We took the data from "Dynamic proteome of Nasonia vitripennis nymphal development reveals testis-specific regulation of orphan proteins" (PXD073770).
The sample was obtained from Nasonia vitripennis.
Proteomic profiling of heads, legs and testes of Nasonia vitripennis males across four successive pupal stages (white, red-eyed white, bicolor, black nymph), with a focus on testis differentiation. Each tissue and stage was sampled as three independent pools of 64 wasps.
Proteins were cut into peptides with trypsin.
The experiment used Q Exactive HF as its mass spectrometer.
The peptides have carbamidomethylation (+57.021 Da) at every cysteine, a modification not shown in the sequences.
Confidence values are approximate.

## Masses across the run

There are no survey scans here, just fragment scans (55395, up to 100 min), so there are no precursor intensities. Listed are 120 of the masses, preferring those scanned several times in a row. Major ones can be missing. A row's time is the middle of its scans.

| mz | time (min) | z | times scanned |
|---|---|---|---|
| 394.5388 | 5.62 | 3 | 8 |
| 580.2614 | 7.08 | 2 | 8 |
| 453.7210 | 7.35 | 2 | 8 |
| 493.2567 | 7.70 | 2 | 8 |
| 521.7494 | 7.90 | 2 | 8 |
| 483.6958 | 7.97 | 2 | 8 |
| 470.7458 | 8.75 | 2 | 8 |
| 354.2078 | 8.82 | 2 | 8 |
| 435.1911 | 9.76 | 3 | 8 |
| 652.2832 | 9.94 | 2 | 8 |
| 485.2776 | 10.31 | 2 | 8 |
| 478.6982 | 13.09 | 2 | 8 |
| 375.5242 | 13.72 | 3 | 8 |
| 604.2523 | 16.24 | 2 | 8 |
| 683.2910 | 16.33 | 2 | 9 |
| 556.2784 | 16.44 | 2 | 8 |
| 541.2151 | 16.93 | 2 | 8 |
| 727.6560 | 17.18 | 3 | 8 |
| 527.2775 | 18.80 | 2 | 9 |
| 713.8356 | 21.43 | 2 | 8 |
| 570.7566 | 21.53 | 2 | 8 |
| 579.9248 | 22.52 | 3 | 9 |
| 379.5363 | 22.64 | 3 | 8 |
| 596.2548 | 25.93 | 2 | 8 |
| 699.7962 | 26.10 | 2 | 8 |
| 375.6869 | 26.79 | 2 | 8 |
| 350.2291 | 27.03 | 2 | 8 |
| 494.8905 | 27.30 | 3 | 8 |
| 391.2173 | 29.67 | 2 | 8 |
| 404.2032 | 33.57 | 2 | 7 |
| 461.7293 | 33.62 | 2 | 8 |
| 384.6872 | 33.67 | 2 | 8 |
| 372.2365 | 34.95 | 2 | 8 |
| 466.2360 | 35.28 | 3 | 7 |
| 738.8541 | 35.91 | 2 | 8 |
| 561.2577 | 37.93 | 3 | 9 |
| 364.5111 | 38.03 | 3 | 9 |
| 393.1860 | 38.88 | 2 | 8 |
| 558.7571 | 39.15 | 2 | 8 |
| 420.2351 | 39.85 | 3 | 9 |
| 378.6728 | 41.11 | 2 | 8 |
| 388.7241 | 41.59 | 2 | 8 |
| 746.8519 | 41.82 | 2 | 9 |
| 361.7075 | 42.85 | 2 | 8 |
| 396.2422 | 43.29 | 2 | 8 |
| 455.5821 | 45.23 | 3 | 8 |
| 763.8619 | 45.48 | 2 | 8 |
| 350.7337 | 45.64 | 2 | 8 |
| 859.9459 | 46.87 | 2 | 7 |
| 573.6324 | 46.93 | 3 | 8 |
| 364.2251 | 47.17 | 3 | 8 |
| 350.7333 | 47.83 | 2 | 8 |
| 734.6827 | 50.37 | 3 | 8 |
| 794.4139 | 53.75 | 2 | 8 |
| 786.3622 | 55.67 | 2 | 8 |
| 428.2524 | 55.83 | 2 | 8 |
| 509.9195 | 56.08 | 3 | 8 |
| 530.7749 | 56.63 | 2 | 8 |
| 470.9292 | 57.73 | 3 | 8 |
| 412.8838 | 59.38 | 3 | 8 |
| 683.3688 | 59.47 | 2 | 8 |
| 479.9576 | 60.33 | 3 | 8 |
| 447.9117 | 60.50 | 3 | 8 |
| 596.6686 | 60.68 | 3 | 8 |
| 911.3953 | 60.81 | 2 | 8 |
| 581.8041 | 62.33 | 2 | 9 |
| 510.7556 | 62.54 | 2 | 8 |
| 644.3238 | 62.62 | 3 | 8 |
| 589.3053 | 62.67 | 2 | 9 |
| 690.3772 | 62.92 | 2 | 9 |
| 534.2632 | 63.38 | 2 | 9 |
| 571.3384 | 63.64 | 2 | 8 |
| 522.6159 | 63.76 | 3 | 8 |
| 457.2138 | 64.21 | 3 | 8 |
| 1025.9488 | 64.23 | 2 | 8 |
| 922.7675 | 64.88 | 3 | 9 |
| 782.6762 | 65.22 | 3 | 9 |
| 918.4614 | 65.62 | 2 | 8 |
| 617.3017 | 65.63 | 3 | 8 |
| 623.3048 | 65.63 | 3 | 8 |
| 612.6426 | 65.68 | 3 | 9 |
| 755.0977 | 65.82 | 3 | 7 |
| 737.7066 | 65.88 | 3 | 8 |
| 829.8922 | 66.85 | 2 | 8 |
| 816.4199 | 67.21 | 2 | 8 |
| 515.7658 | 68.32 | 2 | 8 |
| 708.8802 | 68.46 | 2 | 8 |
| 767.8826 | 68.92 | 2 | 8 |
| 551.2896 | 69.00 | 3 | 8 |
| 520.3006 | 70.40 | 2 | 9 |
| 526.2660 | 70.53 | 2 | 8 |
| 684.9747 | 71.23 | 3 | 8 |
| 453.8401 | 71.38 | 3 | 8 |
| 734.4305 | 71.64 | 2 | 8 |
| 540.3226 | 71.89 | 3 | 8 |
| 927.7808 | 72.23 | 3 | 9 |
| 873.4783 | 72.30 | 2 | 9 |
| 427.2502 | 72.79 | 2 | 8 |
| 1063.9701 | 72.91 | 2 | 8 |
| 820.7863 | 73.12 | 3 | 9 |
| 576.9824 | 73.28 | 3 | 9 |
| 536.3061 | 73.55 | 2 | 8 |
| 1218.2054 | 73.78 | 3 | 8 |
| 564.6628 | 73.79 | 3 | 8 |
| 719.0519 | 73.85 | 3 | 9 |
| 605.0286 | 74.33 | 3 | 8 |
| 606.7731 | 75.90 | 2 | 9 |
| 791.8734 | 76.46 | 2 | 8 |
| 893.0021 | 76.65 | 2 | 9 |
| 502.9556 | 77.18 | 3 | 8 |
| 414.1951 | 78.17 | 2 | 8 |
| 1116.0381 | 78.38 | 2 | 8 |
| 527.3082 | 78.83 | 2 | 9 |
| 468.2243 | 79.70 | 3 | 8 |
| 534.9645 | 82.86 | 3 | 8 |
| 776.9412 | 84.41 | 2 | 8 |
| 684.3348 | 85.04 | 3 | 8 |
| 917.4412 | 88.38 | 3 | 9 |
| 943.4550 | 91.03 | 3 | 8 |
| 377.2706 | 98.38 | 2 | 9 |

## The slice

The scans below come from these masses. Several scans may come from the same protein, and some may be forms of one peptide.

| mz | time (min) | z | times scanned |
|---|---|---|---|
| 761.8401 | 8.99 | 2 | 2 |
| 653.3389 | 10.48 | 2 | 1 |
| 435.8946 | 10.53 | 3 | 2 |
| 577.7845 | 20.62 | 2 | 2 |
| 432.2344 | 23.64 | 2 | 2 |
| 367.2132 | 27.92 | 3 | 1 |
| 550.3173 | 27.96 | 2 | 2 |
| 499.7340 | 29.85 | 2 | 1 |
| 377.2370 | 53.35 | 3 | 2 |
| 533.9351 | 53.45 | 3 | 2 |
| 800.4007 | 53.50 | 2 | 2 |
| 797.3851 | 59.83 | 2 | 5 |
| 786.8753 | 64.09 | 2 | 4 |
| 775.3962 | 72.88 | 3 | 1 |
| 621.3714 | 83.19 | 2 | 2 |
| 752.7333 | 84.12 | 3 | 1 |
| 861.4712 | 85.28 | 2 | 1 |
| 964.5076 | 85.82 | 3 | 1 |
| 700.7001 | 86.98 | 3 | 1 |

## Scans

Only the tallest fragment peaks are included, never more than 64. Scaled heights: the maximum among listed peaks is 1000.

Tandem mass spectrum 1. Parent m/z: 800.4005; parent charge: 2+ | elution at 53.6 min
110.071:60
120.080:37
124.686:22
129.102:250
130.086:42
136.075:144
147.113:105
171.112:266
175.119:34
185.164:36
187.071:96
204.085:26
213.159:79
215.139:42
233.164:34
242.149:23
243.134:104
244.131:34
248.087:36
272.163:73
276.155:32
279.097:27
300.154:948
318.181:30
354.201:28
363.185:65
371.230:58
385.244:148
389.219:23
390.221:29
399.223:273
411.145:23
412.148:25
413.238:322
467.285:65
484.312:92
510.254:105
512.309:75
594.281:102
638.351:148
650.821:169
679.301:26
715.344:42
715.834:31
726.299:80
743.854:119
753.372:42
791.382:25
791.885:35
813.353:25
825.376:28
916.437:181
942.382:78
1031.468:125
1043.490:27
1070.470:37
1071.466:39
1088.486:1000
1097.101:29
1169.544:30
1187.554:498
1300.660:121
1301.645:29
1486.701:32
Fragment assignments: 147.113 [y1], 276.155 [y2], 363.185 [y3], 510.254 [y4], 638.351 [y5], 753.372 [y6], 916.437 [y7], 1031.468 [y8], 1088.486 [y9], 1187.554 [y10], 594.281 [y10++], 650.821 [y11++], 715.344 [y12++], 1486.701 [y13], 743.854 [y13++], 171.112 [b2], 300.154 [b3], 413.238 [b4], 512.309 [b5], 129.102 [y1-H2O], 130.086 [y1-NH3], 1070.470 [y9-H2O], 1071.466 [y9-NH3], 1169.544 [y10-H2O], 385.244 [a4], 484.312 [a5], 791.885 [precursor-NH3++], 185.164 [LV-CO internal], 187.071 [GE internal], 213.159 [LV internal], 215.139 [EL-CO internal], 243.134 [EL internal], 244.131 [DK internal], 279.097 [DY internal], 399.223 [GELV internal], 120.080 [Imm-F], 136.075 [Imm-Y]
Top candidate: IGELVGDYDKFSEK, 0.99
Source protein: Adenylosuccinate synthetase (100116750, A0A7M7G2D9)

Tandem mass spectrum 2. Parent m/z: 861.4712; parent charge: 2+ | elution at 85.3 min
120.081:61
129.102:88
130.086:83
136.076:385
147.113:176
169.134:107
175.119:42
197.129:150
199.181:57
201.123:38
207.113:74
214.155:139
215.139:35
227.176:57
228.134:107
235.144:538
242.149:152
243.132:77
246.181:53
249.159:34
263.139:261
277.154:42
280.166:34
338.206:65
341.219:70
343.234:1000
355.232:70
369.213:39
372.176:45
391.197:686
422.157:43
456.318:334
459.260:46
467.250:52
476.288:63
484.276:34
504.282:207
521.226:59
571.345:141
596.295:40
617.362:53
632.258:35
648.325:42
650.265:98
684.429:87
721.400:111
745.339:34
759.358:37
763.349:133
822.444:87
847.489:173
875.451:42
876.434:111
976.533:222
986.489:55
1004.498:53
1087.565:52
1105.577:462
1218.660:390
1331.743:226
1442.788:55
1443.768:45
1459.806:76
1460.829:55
Fragment assignments: 147.113 [y1], 246.181 [y2], 343.234 [y3], 456.318 [y4], 571.345 [y5], 684.429 [y6], 847.489 [y7], 976.533 [y8], 1105.577 [y9], 1218.660 [y10], 1331.743 [y11], 1459.806 [y12], 263.139 [b2], 391.197 [b3], 504.282 [b4], 617.362 [b5], 875.451 [b7], 129.102 [y1-H2O], 130.086 [y1-NH3], 1087.565 [y9-H2O], 1442.788 [y12-NH3], 721.400 [y12-H2O++], 235.144 [a2], 476.288 [a4], 169.134 [PV-CO internal], 197.129 [PV internal], 199.181 [LL-CO internal], 214.155 [QL-CO internal], 215.139 [LE-CO internal], 227.176 [LL internal], 228.134 [VQ internal], 242.149 [QL internal], 243.132 [LE internal], 249.159 [YL-CO internal], 277.154 [YL internal], 341.219 [VQL internal], 355.232 [QLL internal], 372.176 [LEE internal], 422.157 [EEY internal], 484.276 [QLLE internal], 521.226 [EYLD internal], 136.076 [Imm-Y]
Top candidate: YVQLLEEYLDIPVK, 0.99
Source protein: Adenylosuccinate synthetase (100116750, A0A7M7G2D9)

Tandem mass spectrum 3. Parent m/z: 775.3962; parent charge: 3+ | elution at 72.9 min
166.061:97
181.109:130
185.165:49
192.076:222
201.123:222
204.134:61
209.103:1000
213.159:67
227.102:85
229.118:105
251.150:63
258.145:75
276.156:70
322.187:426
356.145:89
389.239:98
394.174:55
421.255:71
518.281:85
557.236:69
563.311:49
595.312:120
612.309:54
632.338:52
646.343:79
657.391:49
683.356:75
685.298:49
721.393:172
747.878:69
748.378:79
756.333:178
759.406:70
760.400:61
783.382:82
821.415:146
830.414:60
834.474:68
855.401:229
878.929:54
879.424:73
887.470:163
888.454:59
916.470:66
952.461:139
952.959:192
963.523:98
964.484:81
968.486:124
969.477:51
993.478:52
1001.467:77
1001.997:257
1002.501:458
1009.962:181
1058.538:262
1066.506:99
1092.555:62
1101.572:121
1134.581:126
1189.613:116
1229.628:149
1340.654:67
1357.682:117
Fragment assignments: 276.156 [y2], 389.239 [y3], 518.281 [y4], 646.343 [y5], 887.470 [y7], 1002.501 [y8], 1101.572 [y9], 1229.628 [y10], 1357.682 [y11], 747.878 [y12++], 821.415 [y13++], 878.929 [y14++], 952.461 [y15++], 1001.997 [y16++], 1058.538 [y17++], 209.103 [b2], 322.187 [b3], 421.255 [b4], 683.356 [b6], 830.414 [b7], 612.309 [b10++], 783.382 [b13++], 968.486 [b16++], 258.145 [y2-H2O], 1340.654 [y11-NH3], 993.478 [y16-NH3++], 181.109 [a2], 185.165 [IV-CO internal], 213.159 [IV internal], 251.150 [HI internal], 748.378 [y12++ isotope], 879.424 [y14++ isotope], 952.959 [y15++ isotope]
Top candidate: AHIVFDFHQQVDQLQELEK, 0.99
Source protein: Adenylosuccinate synthetase (100116750, A0A7M7G2D9)
Probably mixed in: VSTSQGDKIFAPEEISAM(ox)VLGK, charge 3, m/z 775.07; its peaks: 204.134 [y2], 721.393 [y7], 834.474 [y8], 916.470 [b9], 963.523 [y9], 1092.555 [y10], 1134.581 [b11], 1189.613 [y11]

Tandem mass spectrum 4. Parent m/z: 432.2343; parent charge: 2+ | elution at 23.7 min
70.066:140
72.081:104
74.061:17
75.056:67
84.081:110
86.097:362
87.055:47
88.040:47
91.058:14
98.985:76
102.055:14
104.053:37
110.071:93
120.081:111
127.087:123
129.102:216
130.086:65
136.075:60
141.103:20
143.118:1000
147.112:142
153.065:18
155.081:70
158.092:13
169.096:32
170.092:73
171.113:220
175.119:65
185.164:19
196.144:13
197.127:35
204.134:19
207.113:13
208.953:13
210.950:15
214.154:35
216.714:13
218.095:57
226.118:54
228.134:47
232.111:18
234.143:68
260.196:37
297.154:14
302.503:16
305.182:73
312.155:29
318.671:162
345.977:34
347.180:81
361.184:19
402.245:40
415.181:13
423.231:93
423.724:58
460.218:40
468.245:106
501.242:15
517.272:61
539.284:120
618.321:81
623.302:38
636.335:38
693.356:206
Fragment assignments: 147.112 [y1], 234.143 [y2], 305.182 [y3], 468.245 [y4], 539.284 [y5], 636.335 [y6], 318.671 [y6++], 693.356 [y7], 347.180 [y7++], 171.113 [b2], 228.134 [b3], 129.102 [y1-H2O], 130.086 [y1-NH3], 618.321 [y6-H2O], 143.118 [a2], 423.231 [precursor-H2O++], 423.724 [precursor-NH3++], 127.087 [GP-CO internal], 141.103 [PA-CO internal], 155.081 [GP internal], 169.096 [PA internal], 226.118 [GPA internal], 70.066 [Imm-P], 84.081 [Imm-K-NH3], 86.097 [Imm-L/I], 136.075 [Imm-Y]
Top candidate: GIGPAYASK, 0.99
Source protein: Adenylosuccinate synthetase (100116750, A0A7M7G2D9)

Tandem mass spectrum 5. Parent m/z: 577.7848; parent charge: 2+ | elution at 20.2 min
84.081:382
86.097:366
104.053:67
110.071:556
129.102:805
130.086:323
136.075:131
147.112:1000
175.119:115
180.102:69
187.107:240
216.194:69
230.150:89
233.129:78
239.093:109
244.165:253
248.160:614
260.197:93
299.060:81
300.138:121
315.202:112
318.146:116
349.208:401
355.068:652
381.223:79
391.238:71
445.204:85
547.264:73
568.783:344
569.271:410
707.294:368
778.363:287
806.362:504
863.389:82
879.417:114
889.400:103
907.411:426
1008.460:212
Fragment assignments: 147.112 [y1], 248.160 [y2], 349.208 [y3], 707.294 [b6], 806.362 [b7], 907.411 [b8], 1008.460 [b9], 129.102 [y1-H2O], 130.086 [y1-NH3], 230.150 [y2-H2O], 889.400 [b8-H2O], 445.204 [b8-H2O++], 778.363 [a7], 879.417 [a8], 568.783 [precursor-H2O++], 569.271 [precursor-NH3++], 84.081 [Imm-K-NH3]
Top candidate: RGCEFGVTTK, 0.90
Source protein: Adenylosuccinate synthetase (100116750, A0A7M7G2D9)

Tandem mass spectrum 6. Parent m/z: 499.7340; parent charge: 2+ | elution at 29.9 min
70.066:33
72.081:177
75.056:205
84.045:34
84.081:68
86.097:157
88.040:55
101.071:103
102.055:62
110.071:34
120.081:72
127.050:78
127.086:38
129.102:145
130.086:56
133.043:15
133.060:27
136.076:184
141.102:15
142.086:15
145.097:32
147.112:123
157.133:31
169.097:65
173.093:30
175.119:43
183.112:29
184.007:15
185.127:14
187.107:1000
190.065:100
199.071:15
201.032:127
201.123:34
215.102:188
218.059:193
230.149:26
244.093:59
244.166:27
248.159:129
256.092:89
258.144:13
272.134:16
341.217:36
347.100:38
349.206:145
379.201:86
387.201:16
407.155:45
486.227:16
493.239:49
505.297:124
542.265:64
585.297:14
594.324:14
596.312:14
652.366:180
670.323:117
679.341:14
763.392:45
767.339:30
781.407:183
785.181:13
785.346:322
Against scan 5, this peptide measures about 156.10 Da lighter. Recurring here: that scan's y1, y2 and y3.
Fragment assignments: 147.112 [y1], 248.159 [y2], 349.206 [y3], 505.297 [y5], 652.366 [y6], 781.407 [y7], 218.059 [b2], 347.100 [b3], 129.102 [y1-H2O], 130.086 [y1-NH3], 230.149 [y2-H2O], 763.392 [y7-H2O], 190.065 [a2], 258.144 [GVT internal], 72.081 [Imm-V], 84.045 [Imm-E-H2O], 84.081 [Imm-K-NH3], 102.055 [Imm-E], 120.081 [Imm-F], 133.043 [Imm-C(cam)]
Top candidate: GCEFGVTTK, 0.99
Source protein: Adenylosuccinate synthetase (100116750, A0A7M7G2D9)
Probably mixed in: DVDGAYMTK, charge 2, m/z 500.23; its peaks: 215.102 [b2], 379.201 [y3], 542.265 [y4], 670.323 [y6], 785.346 [y7]

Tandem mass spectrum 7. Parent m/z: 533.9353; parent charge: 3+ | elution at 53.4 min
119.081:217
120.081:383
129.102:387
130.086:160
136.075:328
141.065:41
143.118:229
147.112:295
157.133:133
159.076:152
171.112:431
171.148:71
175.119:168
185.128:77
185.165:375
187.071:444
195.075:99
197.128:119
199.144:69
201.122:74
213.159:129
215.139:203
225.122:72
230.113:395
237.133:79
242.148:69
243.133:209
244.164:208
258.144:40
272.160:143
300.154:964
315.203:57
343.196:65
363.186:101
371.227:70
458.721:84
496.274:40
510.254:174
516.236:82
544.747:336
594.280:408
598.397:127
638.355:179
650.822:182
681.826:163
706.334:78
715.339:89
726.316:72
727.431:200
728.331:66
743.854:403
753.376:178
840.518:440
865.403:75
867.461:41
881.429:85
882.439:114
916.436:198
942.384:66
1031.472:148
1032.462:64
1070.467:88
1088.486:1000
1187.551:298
The same neutral mass as scan 1, in a different charge state and at about the same time. Shared peaks include scan 1's y7, y8, y9, y10, y10++, y11++, y12++ and y13++.
Fragment assignments: 147.112 [y1], 363.186 [y3], 510.254 [y4], 638.355 [y5], 753.376 [y6], 916.436 [y7], 458.721 [y7++], 1031.472 [y8], 516.236 [y8++], 1088.486 [y9], 544.747 [y9++], 1187.551 [y10], 594.280 [y10++], 650.822 [y11++], 715.339 [y12++], 743.854 [y13++], 171.112 [b2], 300.154 [b3], 129.102 [y1-H2O], 130.086 [y1-NH3], 258.144 [y2-H2O], 1070.467 [y9-H2O], 706.334 [y12-H2O++], 143.118 [a2], 272.160 [a3], 159.076 [GE-CO internal], 185.165 [LV-CO internal], 187.071 [GE internal], 213.159 [LV internal], 215.139 [EL-CO internal], 225.122 [EL-H2O internal], 243.133 [EL internal], 120.081 [Imm-F], 136.075 [Imm-Y]
Top candidate: IGELVGDYDKFSEK, 0.99
Source protein: Adenylosuccinate synthetase (100116750, A0A7M7G2D9)

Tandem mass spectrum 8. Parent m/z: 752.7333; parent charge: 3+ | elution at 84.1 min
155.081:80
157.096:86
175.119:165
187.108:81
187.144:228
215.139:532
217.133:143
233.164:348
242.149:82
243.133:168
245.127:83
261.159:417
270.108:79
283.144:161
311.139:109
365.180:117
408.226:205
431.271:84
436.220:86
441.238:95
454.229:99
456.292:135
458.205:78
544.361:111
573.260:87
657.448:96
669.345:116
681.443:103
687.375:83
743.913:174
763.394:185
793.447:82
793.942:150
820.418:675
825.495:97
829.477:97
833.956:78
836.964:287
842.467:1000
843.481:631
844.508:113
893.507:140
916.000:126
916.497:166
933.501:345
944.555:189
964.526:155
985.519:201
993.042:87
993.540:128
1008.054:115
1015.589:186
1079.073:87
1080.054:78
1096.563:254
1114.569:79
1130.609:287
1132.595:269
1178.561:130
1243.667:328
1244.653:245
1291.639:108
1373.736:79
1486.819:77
Fragment assignments: 175.119 [y1], 431.271 [y3], 544.361 [y4], 657.448 [y5], 944.555 [y8], 1015.589 [y9], 1130.609 [y10], 793.942 [y14++], 842.467 [y15++], 916.000 [y16++], 964.526 [y17++], 993.042 [y18++], 1079.073 [y20++], 157.096 [b2], 573.260 [b6], 825.495 [y7-H2O], 833.956 [y15-NH3++], 311.139 [b4-H2O], 270.108 [DGP internal], 669.345 [PTELLD internal], 916.497 [y16++ isotope], 993.540 [y18++ isotope]
Top candidate: VGDGPFPTELLDATGEILQKR, 0.99
Source protein: Adenylosuccinate synthetase (100116750, A0A7M7G2D9)
Probably mixed in: LFFYLGPYQEVK, charge 2, m/z 752.40; its peaks: 261.159 [b2], 408.226 [b3], 763.394 [y6], 820.418 [y7], 933.501 [y8], 1096.563 [y9]

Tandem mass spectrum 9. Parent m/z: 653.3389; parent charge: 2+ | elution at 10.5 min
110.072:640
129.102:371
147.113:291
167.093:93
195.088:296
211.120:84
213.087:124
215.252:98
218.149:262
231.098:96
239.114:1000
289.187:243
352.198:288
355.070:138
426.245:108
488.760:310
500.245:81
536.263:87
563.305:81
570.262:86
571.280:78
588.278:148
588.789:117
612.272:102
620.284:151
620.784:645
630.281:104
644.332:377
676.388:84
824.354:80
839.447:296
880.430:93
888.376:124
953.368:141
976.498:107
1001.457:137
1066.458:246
Fragment assignments: 147.113 [y1], 218.149 [y2], 289.187 [y3], 426.245 [y4], 563.305 [y5], 676.388 [y6], 839.447 [y7], 976.498 [y8], 488.760 [y8++], 231.098 [b2], 630.281 [b5], 880.430 [b7], 129.102 [y1-H2O], 213.087 [b2-H2O], 612.272 [b5-H2O], 500.245 [b8-H2O++], 571.280 [b10-H2O++], 644.332 [precursor-H2O++], 110.072 [Imm-H]
Top candidate: ETVHYLHHAAK, 0.99
Source protein: Adenylosuccinate synthetase (100116750, A0A7M7G2D9)

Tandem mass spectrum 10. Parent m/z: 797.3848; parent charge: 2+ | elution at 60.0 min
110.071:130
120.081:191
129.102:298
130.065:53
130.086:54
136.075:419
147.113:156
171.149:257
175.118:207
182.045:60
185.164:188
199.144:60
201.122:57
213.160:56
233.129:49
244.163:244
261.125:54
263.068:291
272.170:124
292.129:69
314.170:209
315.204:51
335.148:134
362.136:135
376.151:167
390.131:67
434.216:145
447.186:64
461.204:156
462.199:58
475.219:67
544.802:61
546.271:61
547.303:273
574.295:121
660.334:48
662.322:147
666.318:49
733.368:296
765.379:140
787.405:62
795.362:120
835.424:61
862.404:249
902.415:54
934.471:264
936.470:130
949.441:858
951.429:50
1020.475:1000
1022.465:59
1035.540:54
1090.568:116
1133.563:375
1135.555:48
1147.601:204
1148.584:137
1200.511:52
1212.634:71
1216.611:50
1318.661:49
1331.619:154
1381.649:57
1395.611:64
Fragment assignments: 175.118 [y1], 335.148 [y2], 434.216 [y3], 547.303 [y4], 662.322 [y5], 733.368 [y6], 862.404 [y7], 949.441 [y8], 475.219 [y8++], 1020.475 [y9], 1133.563 [y10], 1395.611 [y12], 199.144 [b2], 314.170 [b3], 461.204 [b4], 574.295 [b5], 1331.619 [y12-CH4SO], 171.149 [a2], 765.379 [precursor-CH4SO++], 185.164 [LV-CO internal], 213.160 [LV internal], 233.129 [M(ox)L-CO internal], 261.125 [M(ox)L internal], 263.068 [DM(ox) internal], 362.136 [VDM(ox) internal], 376.151 [DM(ox)L internal], 447.186 [DM(ox)LA internal]
Top candidate: VVDM(ox)LASEADLVCR, 0.99
Source protein: Adenylosuccinate synthetase (100116750, A0A7M7G2D9)

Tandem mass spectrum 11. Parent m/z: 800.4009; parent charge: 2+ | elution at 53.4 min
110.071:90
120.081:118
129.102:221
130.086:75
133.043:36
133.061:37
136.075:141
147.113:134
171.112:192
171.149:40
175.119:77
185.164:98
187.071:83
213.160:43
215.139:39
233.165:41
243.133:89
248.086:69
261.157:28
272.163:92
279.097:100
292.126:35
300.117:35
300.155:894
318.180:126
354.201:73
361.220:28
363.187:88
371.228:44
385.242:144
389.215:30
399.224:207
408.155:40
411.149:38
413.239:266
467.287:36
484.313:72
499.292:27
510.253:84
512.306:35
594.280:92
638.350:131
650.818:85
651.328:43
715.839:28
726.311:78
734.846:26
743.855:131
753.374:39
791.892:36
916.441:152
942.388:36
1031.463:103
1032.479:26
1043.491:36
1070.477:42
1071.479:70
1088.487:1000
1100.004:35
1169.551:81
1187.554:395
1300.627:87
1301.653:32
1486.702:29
Same precursor as scan 1 and at about the same time. Recurring here: that scan's y7, y8, y9, y10, y10++, y11++, y13 and y13++.
Fragment assignments: 147.113 [y1], 363.187 [y3], 510.253 [y4], 638.350 [y5], 753.374 [y6], 916.441 [y7], 1031.463 [y8], 1088.487 [y9], 1187.554 [y10], 594.280 [y10++], 1300.627 [y11], 650.818 [y11++], 1486.702 [y13], 743.855 [y13++], 171.112 [b2], 300.155 [b3], 413.239 [b4], 512.306 [b5], 129.102 [y1-H2O], 130.086 [y1-NH3], 1070.477 [y9-H2O], 1169.551 [y10-H2O], 734.846 [y13-H2O++], 272.163 [a3], 385.242 [a4], 484.313 [a5], 791.892 [precursor-NH3++], 185.164 [LV-CO internal], 187.071 [GE internal], 213.160 [LV internal], 215.139 [EL-CO internal], 243.133 [EL internal], 279.097 [DY internal], 399.224 [GELV internal], 120.081 [Imm-F], 136.075 [Imm-Y]
Top candidate: IGELVGDYDKFSEK, 0.99
Source protein: Adenylosuccinate synthetase (100116750, A0A7M7G2D9)

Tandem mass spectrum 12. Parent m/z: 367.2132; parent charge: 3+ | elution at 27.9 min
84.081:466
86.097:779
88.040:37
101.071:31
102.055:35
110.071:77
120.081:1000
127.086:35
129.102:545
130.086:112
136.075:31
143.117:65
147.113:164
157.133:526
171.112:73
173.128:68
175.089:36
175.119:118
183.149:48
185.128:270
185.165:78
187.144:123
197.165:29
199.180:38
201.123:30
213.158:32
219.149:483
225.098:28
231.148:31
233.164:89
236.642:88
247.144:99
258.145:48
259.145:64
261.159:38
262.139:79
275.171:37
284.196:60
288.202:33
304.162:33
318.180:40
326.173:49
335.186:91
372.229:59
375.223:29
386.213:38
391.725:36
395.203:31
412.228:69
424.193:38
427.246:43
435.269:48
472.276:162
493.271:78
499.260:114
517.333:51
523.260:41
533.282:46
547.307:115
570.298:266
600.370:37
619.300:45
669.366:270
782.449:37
Fragment assignments: 147.113 [y1], 275.171 [y2], 412.228 [y3], 499.260 [y4], 570.298 [y5], 669.366 [y6], 335.186 [y6++], 782.449 [y7], 391.725 [y7++], 427.246 [y8++], 247.144 [b2], 318.180 [b3], 129.102 [y1-H2O], 130.086 [y1-NH3], 258.145 [y2-NH3], 395.203 [y3-NH3], 219.149 [a2], 143.117 [VA-CO internal], 157.133 [AL-CO internal], 171.112 [VA internal], 185.128 [AL internal], 185.165 [LV-CO internal], 213.158 [LV internal], 225.098 [SH internal], 284.196 [VAL internal], 424.193 [ASHQ internal], 84.081 [Imm-K-NH3], 86.097 [Imm-L/I], 101.071 [Imm-Q], 110.071 [Imm-H], 120.081 [Imm-F]
Top candidate: FVALVASHQK, 0.99
Source protein: Adenylosuccinate synthetase (100116750, A0A7M7G2D9)

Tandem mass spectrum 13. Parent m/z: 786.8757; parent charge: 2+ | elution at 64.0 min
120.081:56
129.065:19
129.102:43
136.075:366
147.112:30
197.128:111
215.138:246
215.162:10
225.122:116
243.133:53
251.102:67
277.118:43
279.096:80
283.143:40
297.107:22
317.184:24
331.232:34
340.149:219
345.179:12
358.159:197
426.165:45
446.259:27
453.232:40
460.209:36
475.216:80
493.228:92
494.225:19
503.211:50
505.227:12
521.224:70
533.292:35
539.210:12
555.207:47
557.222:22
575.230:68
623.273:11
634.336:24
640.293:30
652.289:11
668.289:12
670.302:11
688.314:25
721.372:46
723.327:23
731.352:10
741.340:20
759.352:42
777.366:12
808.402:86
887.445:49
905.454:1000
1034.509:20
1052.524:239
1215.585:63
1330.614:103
Fragment assignments: 147.112 [y1], 331.232 [y3], 446.259 [y4], 533.292 [y5], 634.336 [y6], 721.372 [y7], 808.402 [y8], 905.454 [y9], 453.232 [y9++], 1052.524 [y10], 1215.585 [y11], 1330.614 [y12], 243.133 [b2], 358.159 [b3], 521.224 [b4], 668.289 [b5], 129.102 [y1-H2O], 887.445 [y9-H2O], 1034.509 [y10-H2O], 225.122 [b2-H2O], 340.149 [b3-H2O], 503.211 [b4-H2O], 215.138 [a2], 493.228 [a4], 640.293 [a5], 251.102 [DY-CO internal], 279.096 [DY internal], 426.165 [DYF internal], 575.230 [PSSTSD internal], 120.081 [Imm-F], 136.075 [Imm-Y]
Top candidate: EIDYFPSSTSDLAK, 0.99
Source protein: Adenylosuccinate synthetase (100116750, A0A7M7G2D9)

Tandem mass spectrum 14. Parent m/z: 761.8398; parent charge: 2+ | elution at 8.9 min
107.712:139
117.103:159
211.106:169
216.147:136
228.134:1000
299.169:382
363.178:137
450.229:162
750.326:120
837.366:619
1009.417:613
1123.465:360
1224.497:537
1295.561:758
Fragment assignments: 450.229 [y4], 750.326 [y7], 837.366 [y8], 1009.417 [y10], 1123.465 [y11], 1224.497 [y12], 1295.561 [y13], 228.134 [b2], 299.169 [b3], 211.106 [b2-NH3]
Top candidate: VQATNGDSANDTSSR, 0.99
Source protein: Adenylosuccinate synthetase (100116750, A0A7M7G2D9)

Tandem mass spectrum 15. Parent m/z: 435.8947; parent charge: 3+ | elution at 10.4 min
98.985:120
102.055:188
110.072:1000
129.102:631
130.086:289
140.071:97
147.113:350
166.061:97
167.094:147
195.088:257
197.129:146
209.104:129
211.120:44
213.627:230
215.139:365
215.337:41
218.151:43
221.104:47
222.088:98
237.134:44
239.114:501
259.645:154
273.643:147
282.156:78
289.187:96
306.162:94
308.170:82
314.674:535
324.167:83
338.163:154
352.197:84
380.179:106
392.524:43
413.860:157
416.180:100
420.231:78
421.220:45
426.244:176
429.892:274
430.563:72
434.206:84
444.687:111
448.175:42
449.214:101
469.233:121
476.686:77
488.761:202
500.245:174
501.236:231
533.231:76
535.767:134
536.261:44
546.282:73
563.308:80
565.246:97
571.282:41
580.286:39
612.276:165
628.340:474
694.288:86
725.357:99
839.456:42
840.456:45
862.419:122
Same neutral mass as scan 9, at another charge and at about the same time. Shared peaks include that scan's y1, y2, y3, y4, y5, y7 and y8++.
Fragment assignments: 147.113 [y1], 218.151 [y2], 289.187 [y3], 426.244 [y4], 213.627 [y4++], 563.308 [y5], 282.156 [y5++], 839.456 [y7], 420.231 [y7++], 488.761 [y8++], 580.286 [b10++], 129.102 [y1-H2O], 130.086 [y1-NH3], 546.282 [y5-NH3], 273.643 [y5-NH3++], 449.214 [b4-H2O], 612.276 [b5-H2O], 725.357 [b6-H2O], 862.419 [b7-H2O], 500.245 [b8-H2O++], 535.767 [b9-H2O++], 571.282 [b10-H2O++], 102.055 [a1], 429.892 [precursor-H2O+++], 209.104 [HA internal], 237.134 [VH internal], 110.072 [Imm-H], 840.456 [y7 isotope]
Top candidate: ETVHYLHHAAK, 0.99
Source protein: Adenylosuccinate synthetase (100116750, A0A7M7G2D9)

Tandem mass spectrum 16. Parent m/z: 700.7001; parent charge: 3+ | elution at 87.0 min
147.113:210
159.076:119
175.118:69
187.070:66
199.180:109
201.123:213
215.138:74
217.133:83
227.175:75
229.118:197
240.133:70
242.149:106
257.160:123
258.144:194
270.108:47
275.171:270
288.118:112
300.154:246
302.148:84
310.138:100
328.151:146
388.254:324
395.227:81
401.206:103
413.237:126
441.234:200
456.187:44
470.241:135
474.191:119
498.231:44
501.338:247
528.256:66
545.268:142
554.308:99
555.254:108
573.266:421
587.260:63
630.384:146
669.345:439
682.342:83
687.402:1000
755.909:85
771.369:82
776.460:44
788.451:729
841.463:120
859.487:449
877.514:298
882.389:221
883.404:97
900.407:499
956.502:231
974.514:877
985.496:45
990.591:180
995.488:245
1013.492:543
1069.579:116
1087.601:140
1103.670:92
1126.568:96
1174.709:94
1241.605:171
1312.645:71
Compared with scan 8, this peptide measures about 156.10 Da lighter. Recurring here: that scan's b6. Moved by the same mass: that scan's y3 to 275.171 (y2 here), y4 to 388.254 (y3 here), y5 to 501.338 (y4 here), y8 to 788.451 (y7 here), y9 to 859.487 (y8 here).
Fragment assignments: 147.113 [y1], 275.171 [y2], 388.254 [y3], 501.338 [y4], 630.384 [y5], 687.402 [y6], 788.451 [y7], 859.487 [y8], 974.514 [y9], 1087.601 [y10], 573.266 [b6], 771.369 [b8], 900.407 [b9], 1013.492 [b10], 1126.568 [b11], 1241.605 [b12], 1312.645 [b13], 257.160 [y2-H2O], 258.144 [y2-NH3], 956.502 [y9-H2O], 1069.579 [y10-H2O], 755.909 [y14-NH3++], 555.254 [b6-H2O], 995.488 [b10-H2O], 545.268 [a6], 985.496 [a10], 159.076 [TG internal], 187.070 [DA internal], 199.180 [LL-CO internal], 201.123 [LD-CO internal], 227.175 [LL internal], 229.118 [LD internal], 242.149 [LQ internal], 270.108 [DGP internal], 288.118 [DAT internal], 300.154 [LDA internal], 302.148 [GPF internal], 310.138 [PTE-H2O internal], 328.151 [PTE internal], 413.237 [LLDA internal], 441.234 [PTEL internal], 669.345 [PTELLD internal]
Top candidate: VGDGPFPTELLDATGEILQK, 0.99
Source protein: Adenylosuccinate synthetase (100116750, A0A7M7G2D9)

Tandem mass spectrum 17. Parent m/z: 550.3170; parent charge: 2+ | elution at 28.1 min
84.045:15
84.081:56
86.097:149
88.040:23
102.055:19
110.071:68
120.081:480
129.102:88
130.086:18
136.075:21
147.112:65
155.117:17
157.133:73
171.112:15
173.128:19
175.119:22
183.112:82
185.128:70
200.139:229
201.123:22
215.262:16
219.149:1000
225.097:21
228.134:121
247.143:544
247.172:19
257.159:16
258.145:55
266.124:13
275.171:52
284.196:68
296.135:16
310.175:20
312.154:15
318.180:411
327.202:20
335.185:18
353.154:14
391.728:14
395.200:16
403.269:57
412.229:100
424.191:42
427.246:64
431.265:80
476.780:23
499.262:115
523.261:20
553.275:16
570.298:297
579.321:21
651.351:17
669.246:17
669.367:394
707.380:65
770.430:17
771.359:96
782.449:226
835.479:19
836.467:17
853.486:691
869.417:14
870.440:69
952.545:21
Same neutral mass as scan 12, at another charge and at about the same time. Shared peaks include scan 12's y3, y4, y5, y6, y6++, y7, y7++ and y8++.
Fragment assignments: 147.112 [y1], 275.171 [y2], 412.229 [y3], 499.262 [y4], 570.298 [y5], 669.367 [y6], 335.185 [y6++], 782.449 [y7], 391.728 [y7++], 853.486 [y8], 427.246 [y8++], 952.545 [y9], 476.780 [y9++], 247.143 [b2], 318.180 [b3], 431.265 [b4], 129.102 [y1-H2O], 130.086 [y1-NH3], 257.159 [y2-H2O], 258.145 [y2-NH3], 395.200 [y3-NH3], 553.275 [y5-NH3], 651.351 [y6-H2O], 835.479 [y8-H2O], 836.467 [y8-NH3], 219.149 [a2], 403.269 [a4], 157.133 [AL-CO internal], 171.112 [VA internal], 185.128 [AL internal], 225.097 [SH internal], 266.124 [HQ internal], 284.196 [VAL internal], 296.135 [ASH internal], 353.154 [SHQ internal], 424.191 [ASHQ internal], 84.045 [Imm-Q-NH3], 84.081 [Imm-K-NH3], 86.097 [Imm-L/I], 110.071 [Imm-H], 120.081 [Imm-F]
Top candidate: FVALVASHQK, 0.99
Source protein: Adenylosuccinate synthetase (100116750, A0A7M7G2D9)

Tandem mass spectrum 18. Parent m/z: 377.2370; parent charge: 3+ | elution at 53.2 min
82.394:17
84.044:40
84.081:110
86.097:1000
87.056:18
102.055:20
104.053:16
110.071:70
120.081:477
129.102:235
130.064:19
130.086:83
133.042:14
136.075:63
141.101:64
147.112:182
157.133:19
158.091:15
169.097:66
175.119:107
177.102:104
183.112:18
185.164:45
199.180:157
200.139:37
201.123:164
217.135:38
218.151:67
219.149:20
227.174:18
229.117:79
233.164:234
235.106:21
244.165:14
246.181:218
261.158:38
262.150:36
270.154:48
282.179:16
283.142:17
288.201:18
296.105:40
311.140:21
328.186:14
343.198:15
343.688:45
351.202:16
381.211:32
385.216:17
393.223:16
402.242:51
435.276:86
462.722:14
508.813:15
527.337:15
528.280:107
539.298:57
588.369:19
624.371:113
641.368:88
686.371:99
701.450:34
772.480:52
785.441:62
Fragment assignments: 147.112 [y1], 246.181 [y2], 588.369 [y5], 701.450 [y6], 772.480 [y7], 435.276 [y8++], 508.813 [y9++], 261.158 [b2], 129.102 [y1-H2O], 130.086 [y1-NH3], 343.198 [y3-H2O], 233.164 [a2], 141.101 [PA-CO internal], 169.097 [PA internal], 282.179 [PAL internal], 624.371 [PALKVD internal], 84.081 [Imm-K-NH3], 86.097 [Imm-L/I], 120.081 [Imm-F]
Top candidate: IFPALKVDVK, 0.99
Source protein: Adenylosuccinate synthetase (100116750, A0A7M7G2D9)
Probably mixed in: LDIVFHNIR, charge 3, m/z 376.22; its peaks: 175.119 [y1], 229.117 [b2], 288.201 [y2], 402.242 [y3], 539.298 [y4], 686.371 [y5], 785.441 [y6]

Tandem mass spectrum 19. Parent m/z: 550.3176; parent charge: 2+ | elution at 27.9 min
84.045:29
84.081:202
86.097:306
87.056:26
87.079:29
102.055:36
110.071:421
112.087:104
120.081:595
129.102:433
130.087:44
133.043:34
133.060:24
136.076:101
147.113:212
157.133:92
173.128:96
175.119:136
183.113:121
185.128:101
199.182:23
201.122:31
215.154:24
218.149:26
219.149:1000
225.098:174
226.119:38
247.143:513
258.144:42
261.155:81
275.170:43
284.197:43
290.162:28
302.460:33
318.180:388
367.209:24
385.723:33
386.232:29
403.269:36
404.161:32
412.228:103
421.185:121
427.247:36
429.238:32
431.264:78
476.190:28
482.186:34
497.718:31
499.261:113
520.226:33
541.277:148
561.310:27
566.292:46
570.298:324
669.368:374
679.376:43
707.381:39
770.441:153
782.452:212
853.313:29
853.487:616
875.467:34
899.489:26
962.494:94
The same precursor as scan 17 and at about the same time. Recurring here: that scan's y2, y3, y4, y5, y6, y7, y8 and y8++.
Fragment assignments: 147.113 [y1], 275.170 [y2], 412.228 [y3], 499.261 [y4], 570.298 [y5], 669.368 [y6], 782.452 [y7], 853.487 [y8], 427.247 [y8++], 247.143 [b2], 318.180 [b3], 431.264 [b4], 129.102 [y1-H2O], 130.087 [y1-NH3], 258.144 [y2-NH3], 219.149 [a2], 403.269 [a4], 157.133 [AL-CO internal], 185.128 [AL internal], 225.098 [SH internal], 284.197 [VAL internal], 84.045 [Imm-Q-NH3], 84.081 [Imm-K-NH3], 86.097 [Imm-L/I], 110.071 [Imm-H], 120.081 [Imm-F]
Top candidate: FVALVASHQK, 0.99
Source protein: Adenylosuccinate synthetase (100116750, A0A7M7G2D9)

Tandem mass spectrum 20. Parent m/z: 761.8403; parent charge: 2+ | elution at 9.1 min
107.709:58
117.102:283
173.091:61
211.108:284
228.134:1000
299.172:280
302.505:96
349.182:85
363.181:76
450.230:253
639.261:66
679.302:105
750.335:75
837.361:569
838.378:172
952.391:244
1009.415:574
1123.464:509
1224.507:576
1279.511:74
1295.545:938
Same precursor as scan 14 and at about the same time. Shared peaks include that scan's b3, y4, y7, y8, y10, y11, y12 and y13.
Fragment assignments: 349.182 [y3], 450.230 [y4], 679.302 [y6], 750.335 [y7], 837.361 [y8], 952.391 [y9], 1009.415 [y10], 1123.464 [y11], 1224.507 [y12], 1295.545 [y13], 228.134 [b2], 299.172 [b3], 639.261 [y13-H2O++], 211.108 [b2-NH3], 173.091 [AT internal]
Top candidate: VQATNGDSANDTSSR, 0.99
Source protein: Adenylosuccinate synthetase (100116750, A0A7M7G2D9)

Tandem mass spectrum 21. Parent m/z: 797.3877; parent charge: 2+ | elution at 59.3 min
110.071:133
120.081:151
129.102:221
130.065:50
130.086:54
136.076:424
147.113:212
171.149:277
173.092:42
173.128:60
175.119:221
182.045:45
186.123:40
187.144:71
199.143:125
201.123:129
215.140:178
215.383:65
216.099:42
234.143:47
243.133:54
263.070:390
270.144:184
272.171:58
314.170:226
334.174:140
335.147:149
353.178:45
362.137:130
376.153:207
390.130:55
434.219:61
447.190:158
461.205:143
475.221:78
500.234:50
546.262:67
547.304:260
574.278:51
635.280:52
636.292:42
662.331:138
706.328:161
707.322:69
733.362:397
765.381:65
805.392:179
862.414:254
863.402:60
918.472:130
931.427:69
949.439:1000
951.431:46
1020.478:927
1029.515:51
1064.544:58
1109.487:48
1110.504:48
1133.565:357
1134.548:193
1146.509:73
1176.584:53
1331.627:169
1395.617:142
Same precursor as scan 10. The peaks in common include that scan's y5, y6, y7, y8, y8++, y9, y10 and y12.
Fragment assignments: 175.119 [y1], 335.147 [y2], 434.219 [y3], 547.304 [y4], 662.331 [y5], 733.362 [y6], 862.414 [y7], 949.439 [y8], 475.221 [y8++], 1020.478 [y9], 1133.565 [y10], 1395.617 [y12], 199.143 [b2], 314.170 [b3], 461.205 [b4], 931.427 [y8-H2O], 1331.627 [y12-CH4SO], 171.149 [a2], 765.381 [precursor-CH4SO++], 263.070 [DM(ox) internal], 362.137 [VDM(ox) internal], 376.153 [DM(ox)L internal], 447.190 [DM(ox)LA internal]
Top candidate: VVDM(ox)LASEADLVCR, 0.99
Source protein: Adenylosuccinate synthetase (100116750, A0A7M7G2D9)

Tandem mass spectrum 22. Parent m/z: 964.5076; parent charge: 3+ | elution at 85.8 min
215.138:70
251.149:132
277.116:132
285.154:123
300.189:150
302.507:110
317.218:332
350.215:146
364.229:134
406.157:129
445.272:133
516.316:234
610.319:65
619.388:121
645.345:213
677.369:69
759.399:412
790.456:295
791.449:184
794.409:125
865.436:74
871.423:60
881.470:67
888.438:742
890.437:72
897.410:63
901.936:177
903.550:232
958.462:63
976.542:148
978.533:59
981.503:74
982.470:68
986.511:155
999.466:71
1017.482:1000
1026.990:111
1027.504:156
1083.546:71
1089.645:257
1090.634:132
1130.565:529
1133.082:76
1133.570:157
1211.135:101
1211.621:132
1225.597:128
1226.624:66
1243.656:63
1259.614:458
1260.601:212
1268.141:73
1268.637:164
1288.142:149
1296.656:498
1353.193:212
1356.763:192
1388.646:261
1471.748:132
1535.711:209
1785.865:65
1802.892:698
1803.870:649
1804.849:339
Fragment assignments: 317.218 [y3], 445.272 [y4], 516.316 [y5], 645.345 [y6], 759.399 [y7], 888.438 [y8], 1017.482 [y9], 1130.565 [y10], 1259.614 [y11], 1388.646 [y12], 1535.711 [y13], 1802.892 [y16], 901.936 [y16++], 958.462 [y17++], 1026.990 [y18++], 1083.546 [y19++], 1133.082 [y20++], 1211.135 [y22++], 1268.141 [y23++], 1296.656 [y24++], 1353.193 [y25++], 300.189 [b3], 976.542 [b10], 1089.645 [b11], 1356.763 [b14], 881.470 [b17++], 1288.142 [b24++], 871.423 [y8-NH3], 999.466 [y9-H2O], 1785.865 [y16-NH3], 610.319 [b7-NH3], 251.149 [IH internal], 277.116 [FE internal], 285.154 [IGN internal], 350.215 [VIH internal], 364.229 [IHL internal], 406.157 [FEE internal], 1268.637 [y23++ isotope]
Top candidate: SVIGNGVVIHLPGLFEELEENEAQGLK, 0.99
Source protein: Adenylosuccinate synthetase (100116750, A0A7M7G2D9)

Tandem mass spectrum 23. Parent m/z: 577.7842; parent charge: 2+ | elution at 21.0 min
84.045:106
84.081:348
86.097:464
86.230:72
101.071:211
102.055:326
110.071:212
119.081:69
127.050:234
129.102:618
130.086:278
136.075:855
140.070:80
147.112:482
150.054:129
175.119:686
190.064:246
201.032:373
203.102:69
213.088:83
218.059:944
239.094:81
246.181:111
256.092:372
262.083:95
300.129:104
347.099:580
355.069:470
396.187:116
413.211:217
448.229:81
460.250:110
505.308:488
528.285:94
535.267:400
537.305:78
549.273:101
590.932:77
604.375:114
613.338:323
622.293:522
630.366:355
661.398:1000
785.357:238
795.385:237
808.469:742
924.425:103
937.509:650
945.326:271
Compared with scan 6, this peptide measures about 156.10 Da heavier. Shared peaks include scan 6's b2 and b3. Shifted by that mass: that scan's y3 to 505.308 (y4 here), y5 to 661.398 (y6 here), y6 to 808.469 (y7 here), y7 to 937.509 (y8 here).
Fragment assignments: 175.119 [y1], 505.308 [y4], 604.375 [y5], 661.398 [y6], 808.469 [y7], 937.509 [y8], 549.273 [y9++], 218.059 [b2], 347.099 [b3], 460.250 [y8-H2O++], 190.064 [a2], 84.045 [Imm-E-H2O], 84.081 [Imm-K-NH3], 102.055 [Imm-E]
Top candidate: GCEFGVTTKR, 0.99
Source protein: Adenylosuccinate synthetase (100116750, A0A7M7G2D9)

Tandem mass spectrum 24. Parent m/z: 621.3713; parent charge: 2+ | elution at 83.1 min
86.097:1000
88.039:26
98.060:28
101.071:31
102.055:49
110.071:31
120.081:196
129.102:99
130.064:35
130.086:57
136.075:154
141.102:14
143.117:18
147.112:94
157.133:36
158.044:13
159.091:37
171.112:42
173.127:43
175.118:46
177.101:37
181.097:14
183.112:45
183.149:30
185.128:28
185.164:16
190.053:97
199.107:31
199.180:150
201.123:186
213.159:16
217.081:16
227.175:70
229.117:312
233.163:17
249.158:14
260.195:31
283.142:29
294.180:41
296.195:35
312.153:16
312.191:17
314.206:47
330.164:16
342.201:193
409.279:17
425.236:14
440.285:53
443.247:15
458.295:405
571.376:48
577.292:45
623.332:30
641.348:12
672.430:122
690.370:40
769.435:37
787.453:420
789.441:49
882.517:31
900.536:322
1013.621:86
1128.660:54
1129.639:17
Fragment assignments: 147.112 [y1], 260.195 [y2], 458.295 [y4], 571.376 [y5], 672.430 [y6], 787.453 [y7], 900.536 [y8], 1013.621 [y9], 229.117 [b2], 342.201 [b3], 129.102 [y1-H2O], 130.086 [y1-NH3], 440.285 [y4-H2O], 769.435 [y7-H2O], 201.123 [a2], 314.206 [a3], 171.112 [PT-CO internal], 181.097 [PT-H2O internal], 199.107 [PT internal], 199.180 [IL-CO internal], 217.081 [DT internal], 227.175 [IL internal], 294.180 [TLP-H2O internal], 312.153 [LDT-H2O internal], 312.191 [TLP internal], 330.164 [LDT internal], 443.247 [ILDT internal], 86.097 [Imm-L/I], 88.039 [Imm-D]
Top candidate: LDILDTLPTIK, 0.99
Source protein: Adenylosuccinate synthetase (100116750, A0A7M7G2D9)

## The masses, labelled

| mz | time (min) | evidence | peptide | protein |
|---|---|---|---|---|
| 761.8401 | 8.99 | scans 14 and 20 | VQATNGDSANDTSSR | Adenylosuccinate synthetase (A0A7M7G2D9) |
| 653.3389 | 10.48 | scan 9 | ETVHYLHHAAK | Adenylosuccinate synthetase (A0A7M7G2D9) |
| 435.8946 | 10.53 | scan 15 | ETVHYLHHAAK | Adenylosuccinate synthetase (A0A7M7G2D9) |
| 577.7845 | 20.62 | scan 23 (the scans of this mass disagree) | GCEFGVTTKR | Adenylosuccinate synthetase (A0A7M7G2D9) |
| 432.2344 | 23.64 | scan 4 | GIGPAYASK | Adenylosuccinate synthetase (A0A7M7G2D9) |
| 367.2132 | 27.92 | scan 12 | FVALVASHQK | Adenylosuccinate synthetase (A0A7M7G2D9) |
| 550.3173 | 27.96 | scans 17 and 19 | FVALVASHQK | Adenylosuccinate synthetase (A0A7M7G2D9) |
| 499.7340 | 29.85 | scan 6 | GCEFGVTTK | Adenylosuccinate synthetase (A0A7M7G2D9) |
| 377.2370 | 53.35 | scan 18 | IFPALKVDVK | Adenylosuccinate synthetase (A0A7M7G2D9) |
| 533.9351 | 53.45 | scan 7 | IGELVGDYDKFSEK | Adenylosuccinate synthetase (A0A7M7G2D9) |
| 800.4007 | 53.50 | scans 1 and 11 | IGELVGDYDKFSEK | Adenylosuccinate synthetase (A0A7M7G2D9) |
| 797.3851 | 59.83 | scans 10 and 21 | VVDM(ox)LASEADLVCR | Adenylosuccinate synthetase (A0A7M7G2D9) |
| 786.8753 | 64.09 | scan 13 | EIDYFPSSTSDLAK | Adenylosuccinate synthetase (A0A7M7G2D9) |
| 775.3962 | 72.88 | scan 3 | AHIVFDFHQQVDQLQELEK | Adenylosuccinate synthetase (A0A7M7G2D9) |
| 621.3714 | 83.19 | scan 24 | LDILDTLPTIK | Adenylosuccinate synthetase (A0A7M7G2D9) |
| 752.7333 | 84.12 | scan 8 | VGDGPFPTELLDATGEILQKR | Adenylosuccinate synthetase (A0A7M7G2D9) |
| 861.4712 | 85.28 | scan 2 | YVQLLEEYLDIPVK | Adenylosuccinate synthetase (A0A7M7G2D9) |
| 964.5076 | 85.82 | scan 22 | SVIGNGVVIHLPGLFEELEENEAQGLK | Adenylosuccinate synthetase (A0A7M7G2D9) |
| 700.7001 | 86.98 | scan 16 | VGDGPFPTELLDATGEILQK | Adenylosuccinate synthetase (A0A7M7G2D9) |

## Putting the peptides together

- Scans 1, 2, 3, 4, 5, 6, 7, 8, 9, 10, 11, 12, 13, 14, 15, 16, 17, 18, 19, 20, 21, 22, 23 and 24: 17 peptides of Adenylosuccinate synthetase (100116750, A0A7M7G2D9). These scans cover residues 7-21, 52-65, 99-125, 137-155, 166-174, 182-215, 234-244, 304-334, 363-373, 384-397 and 428-441 of its 455 residues.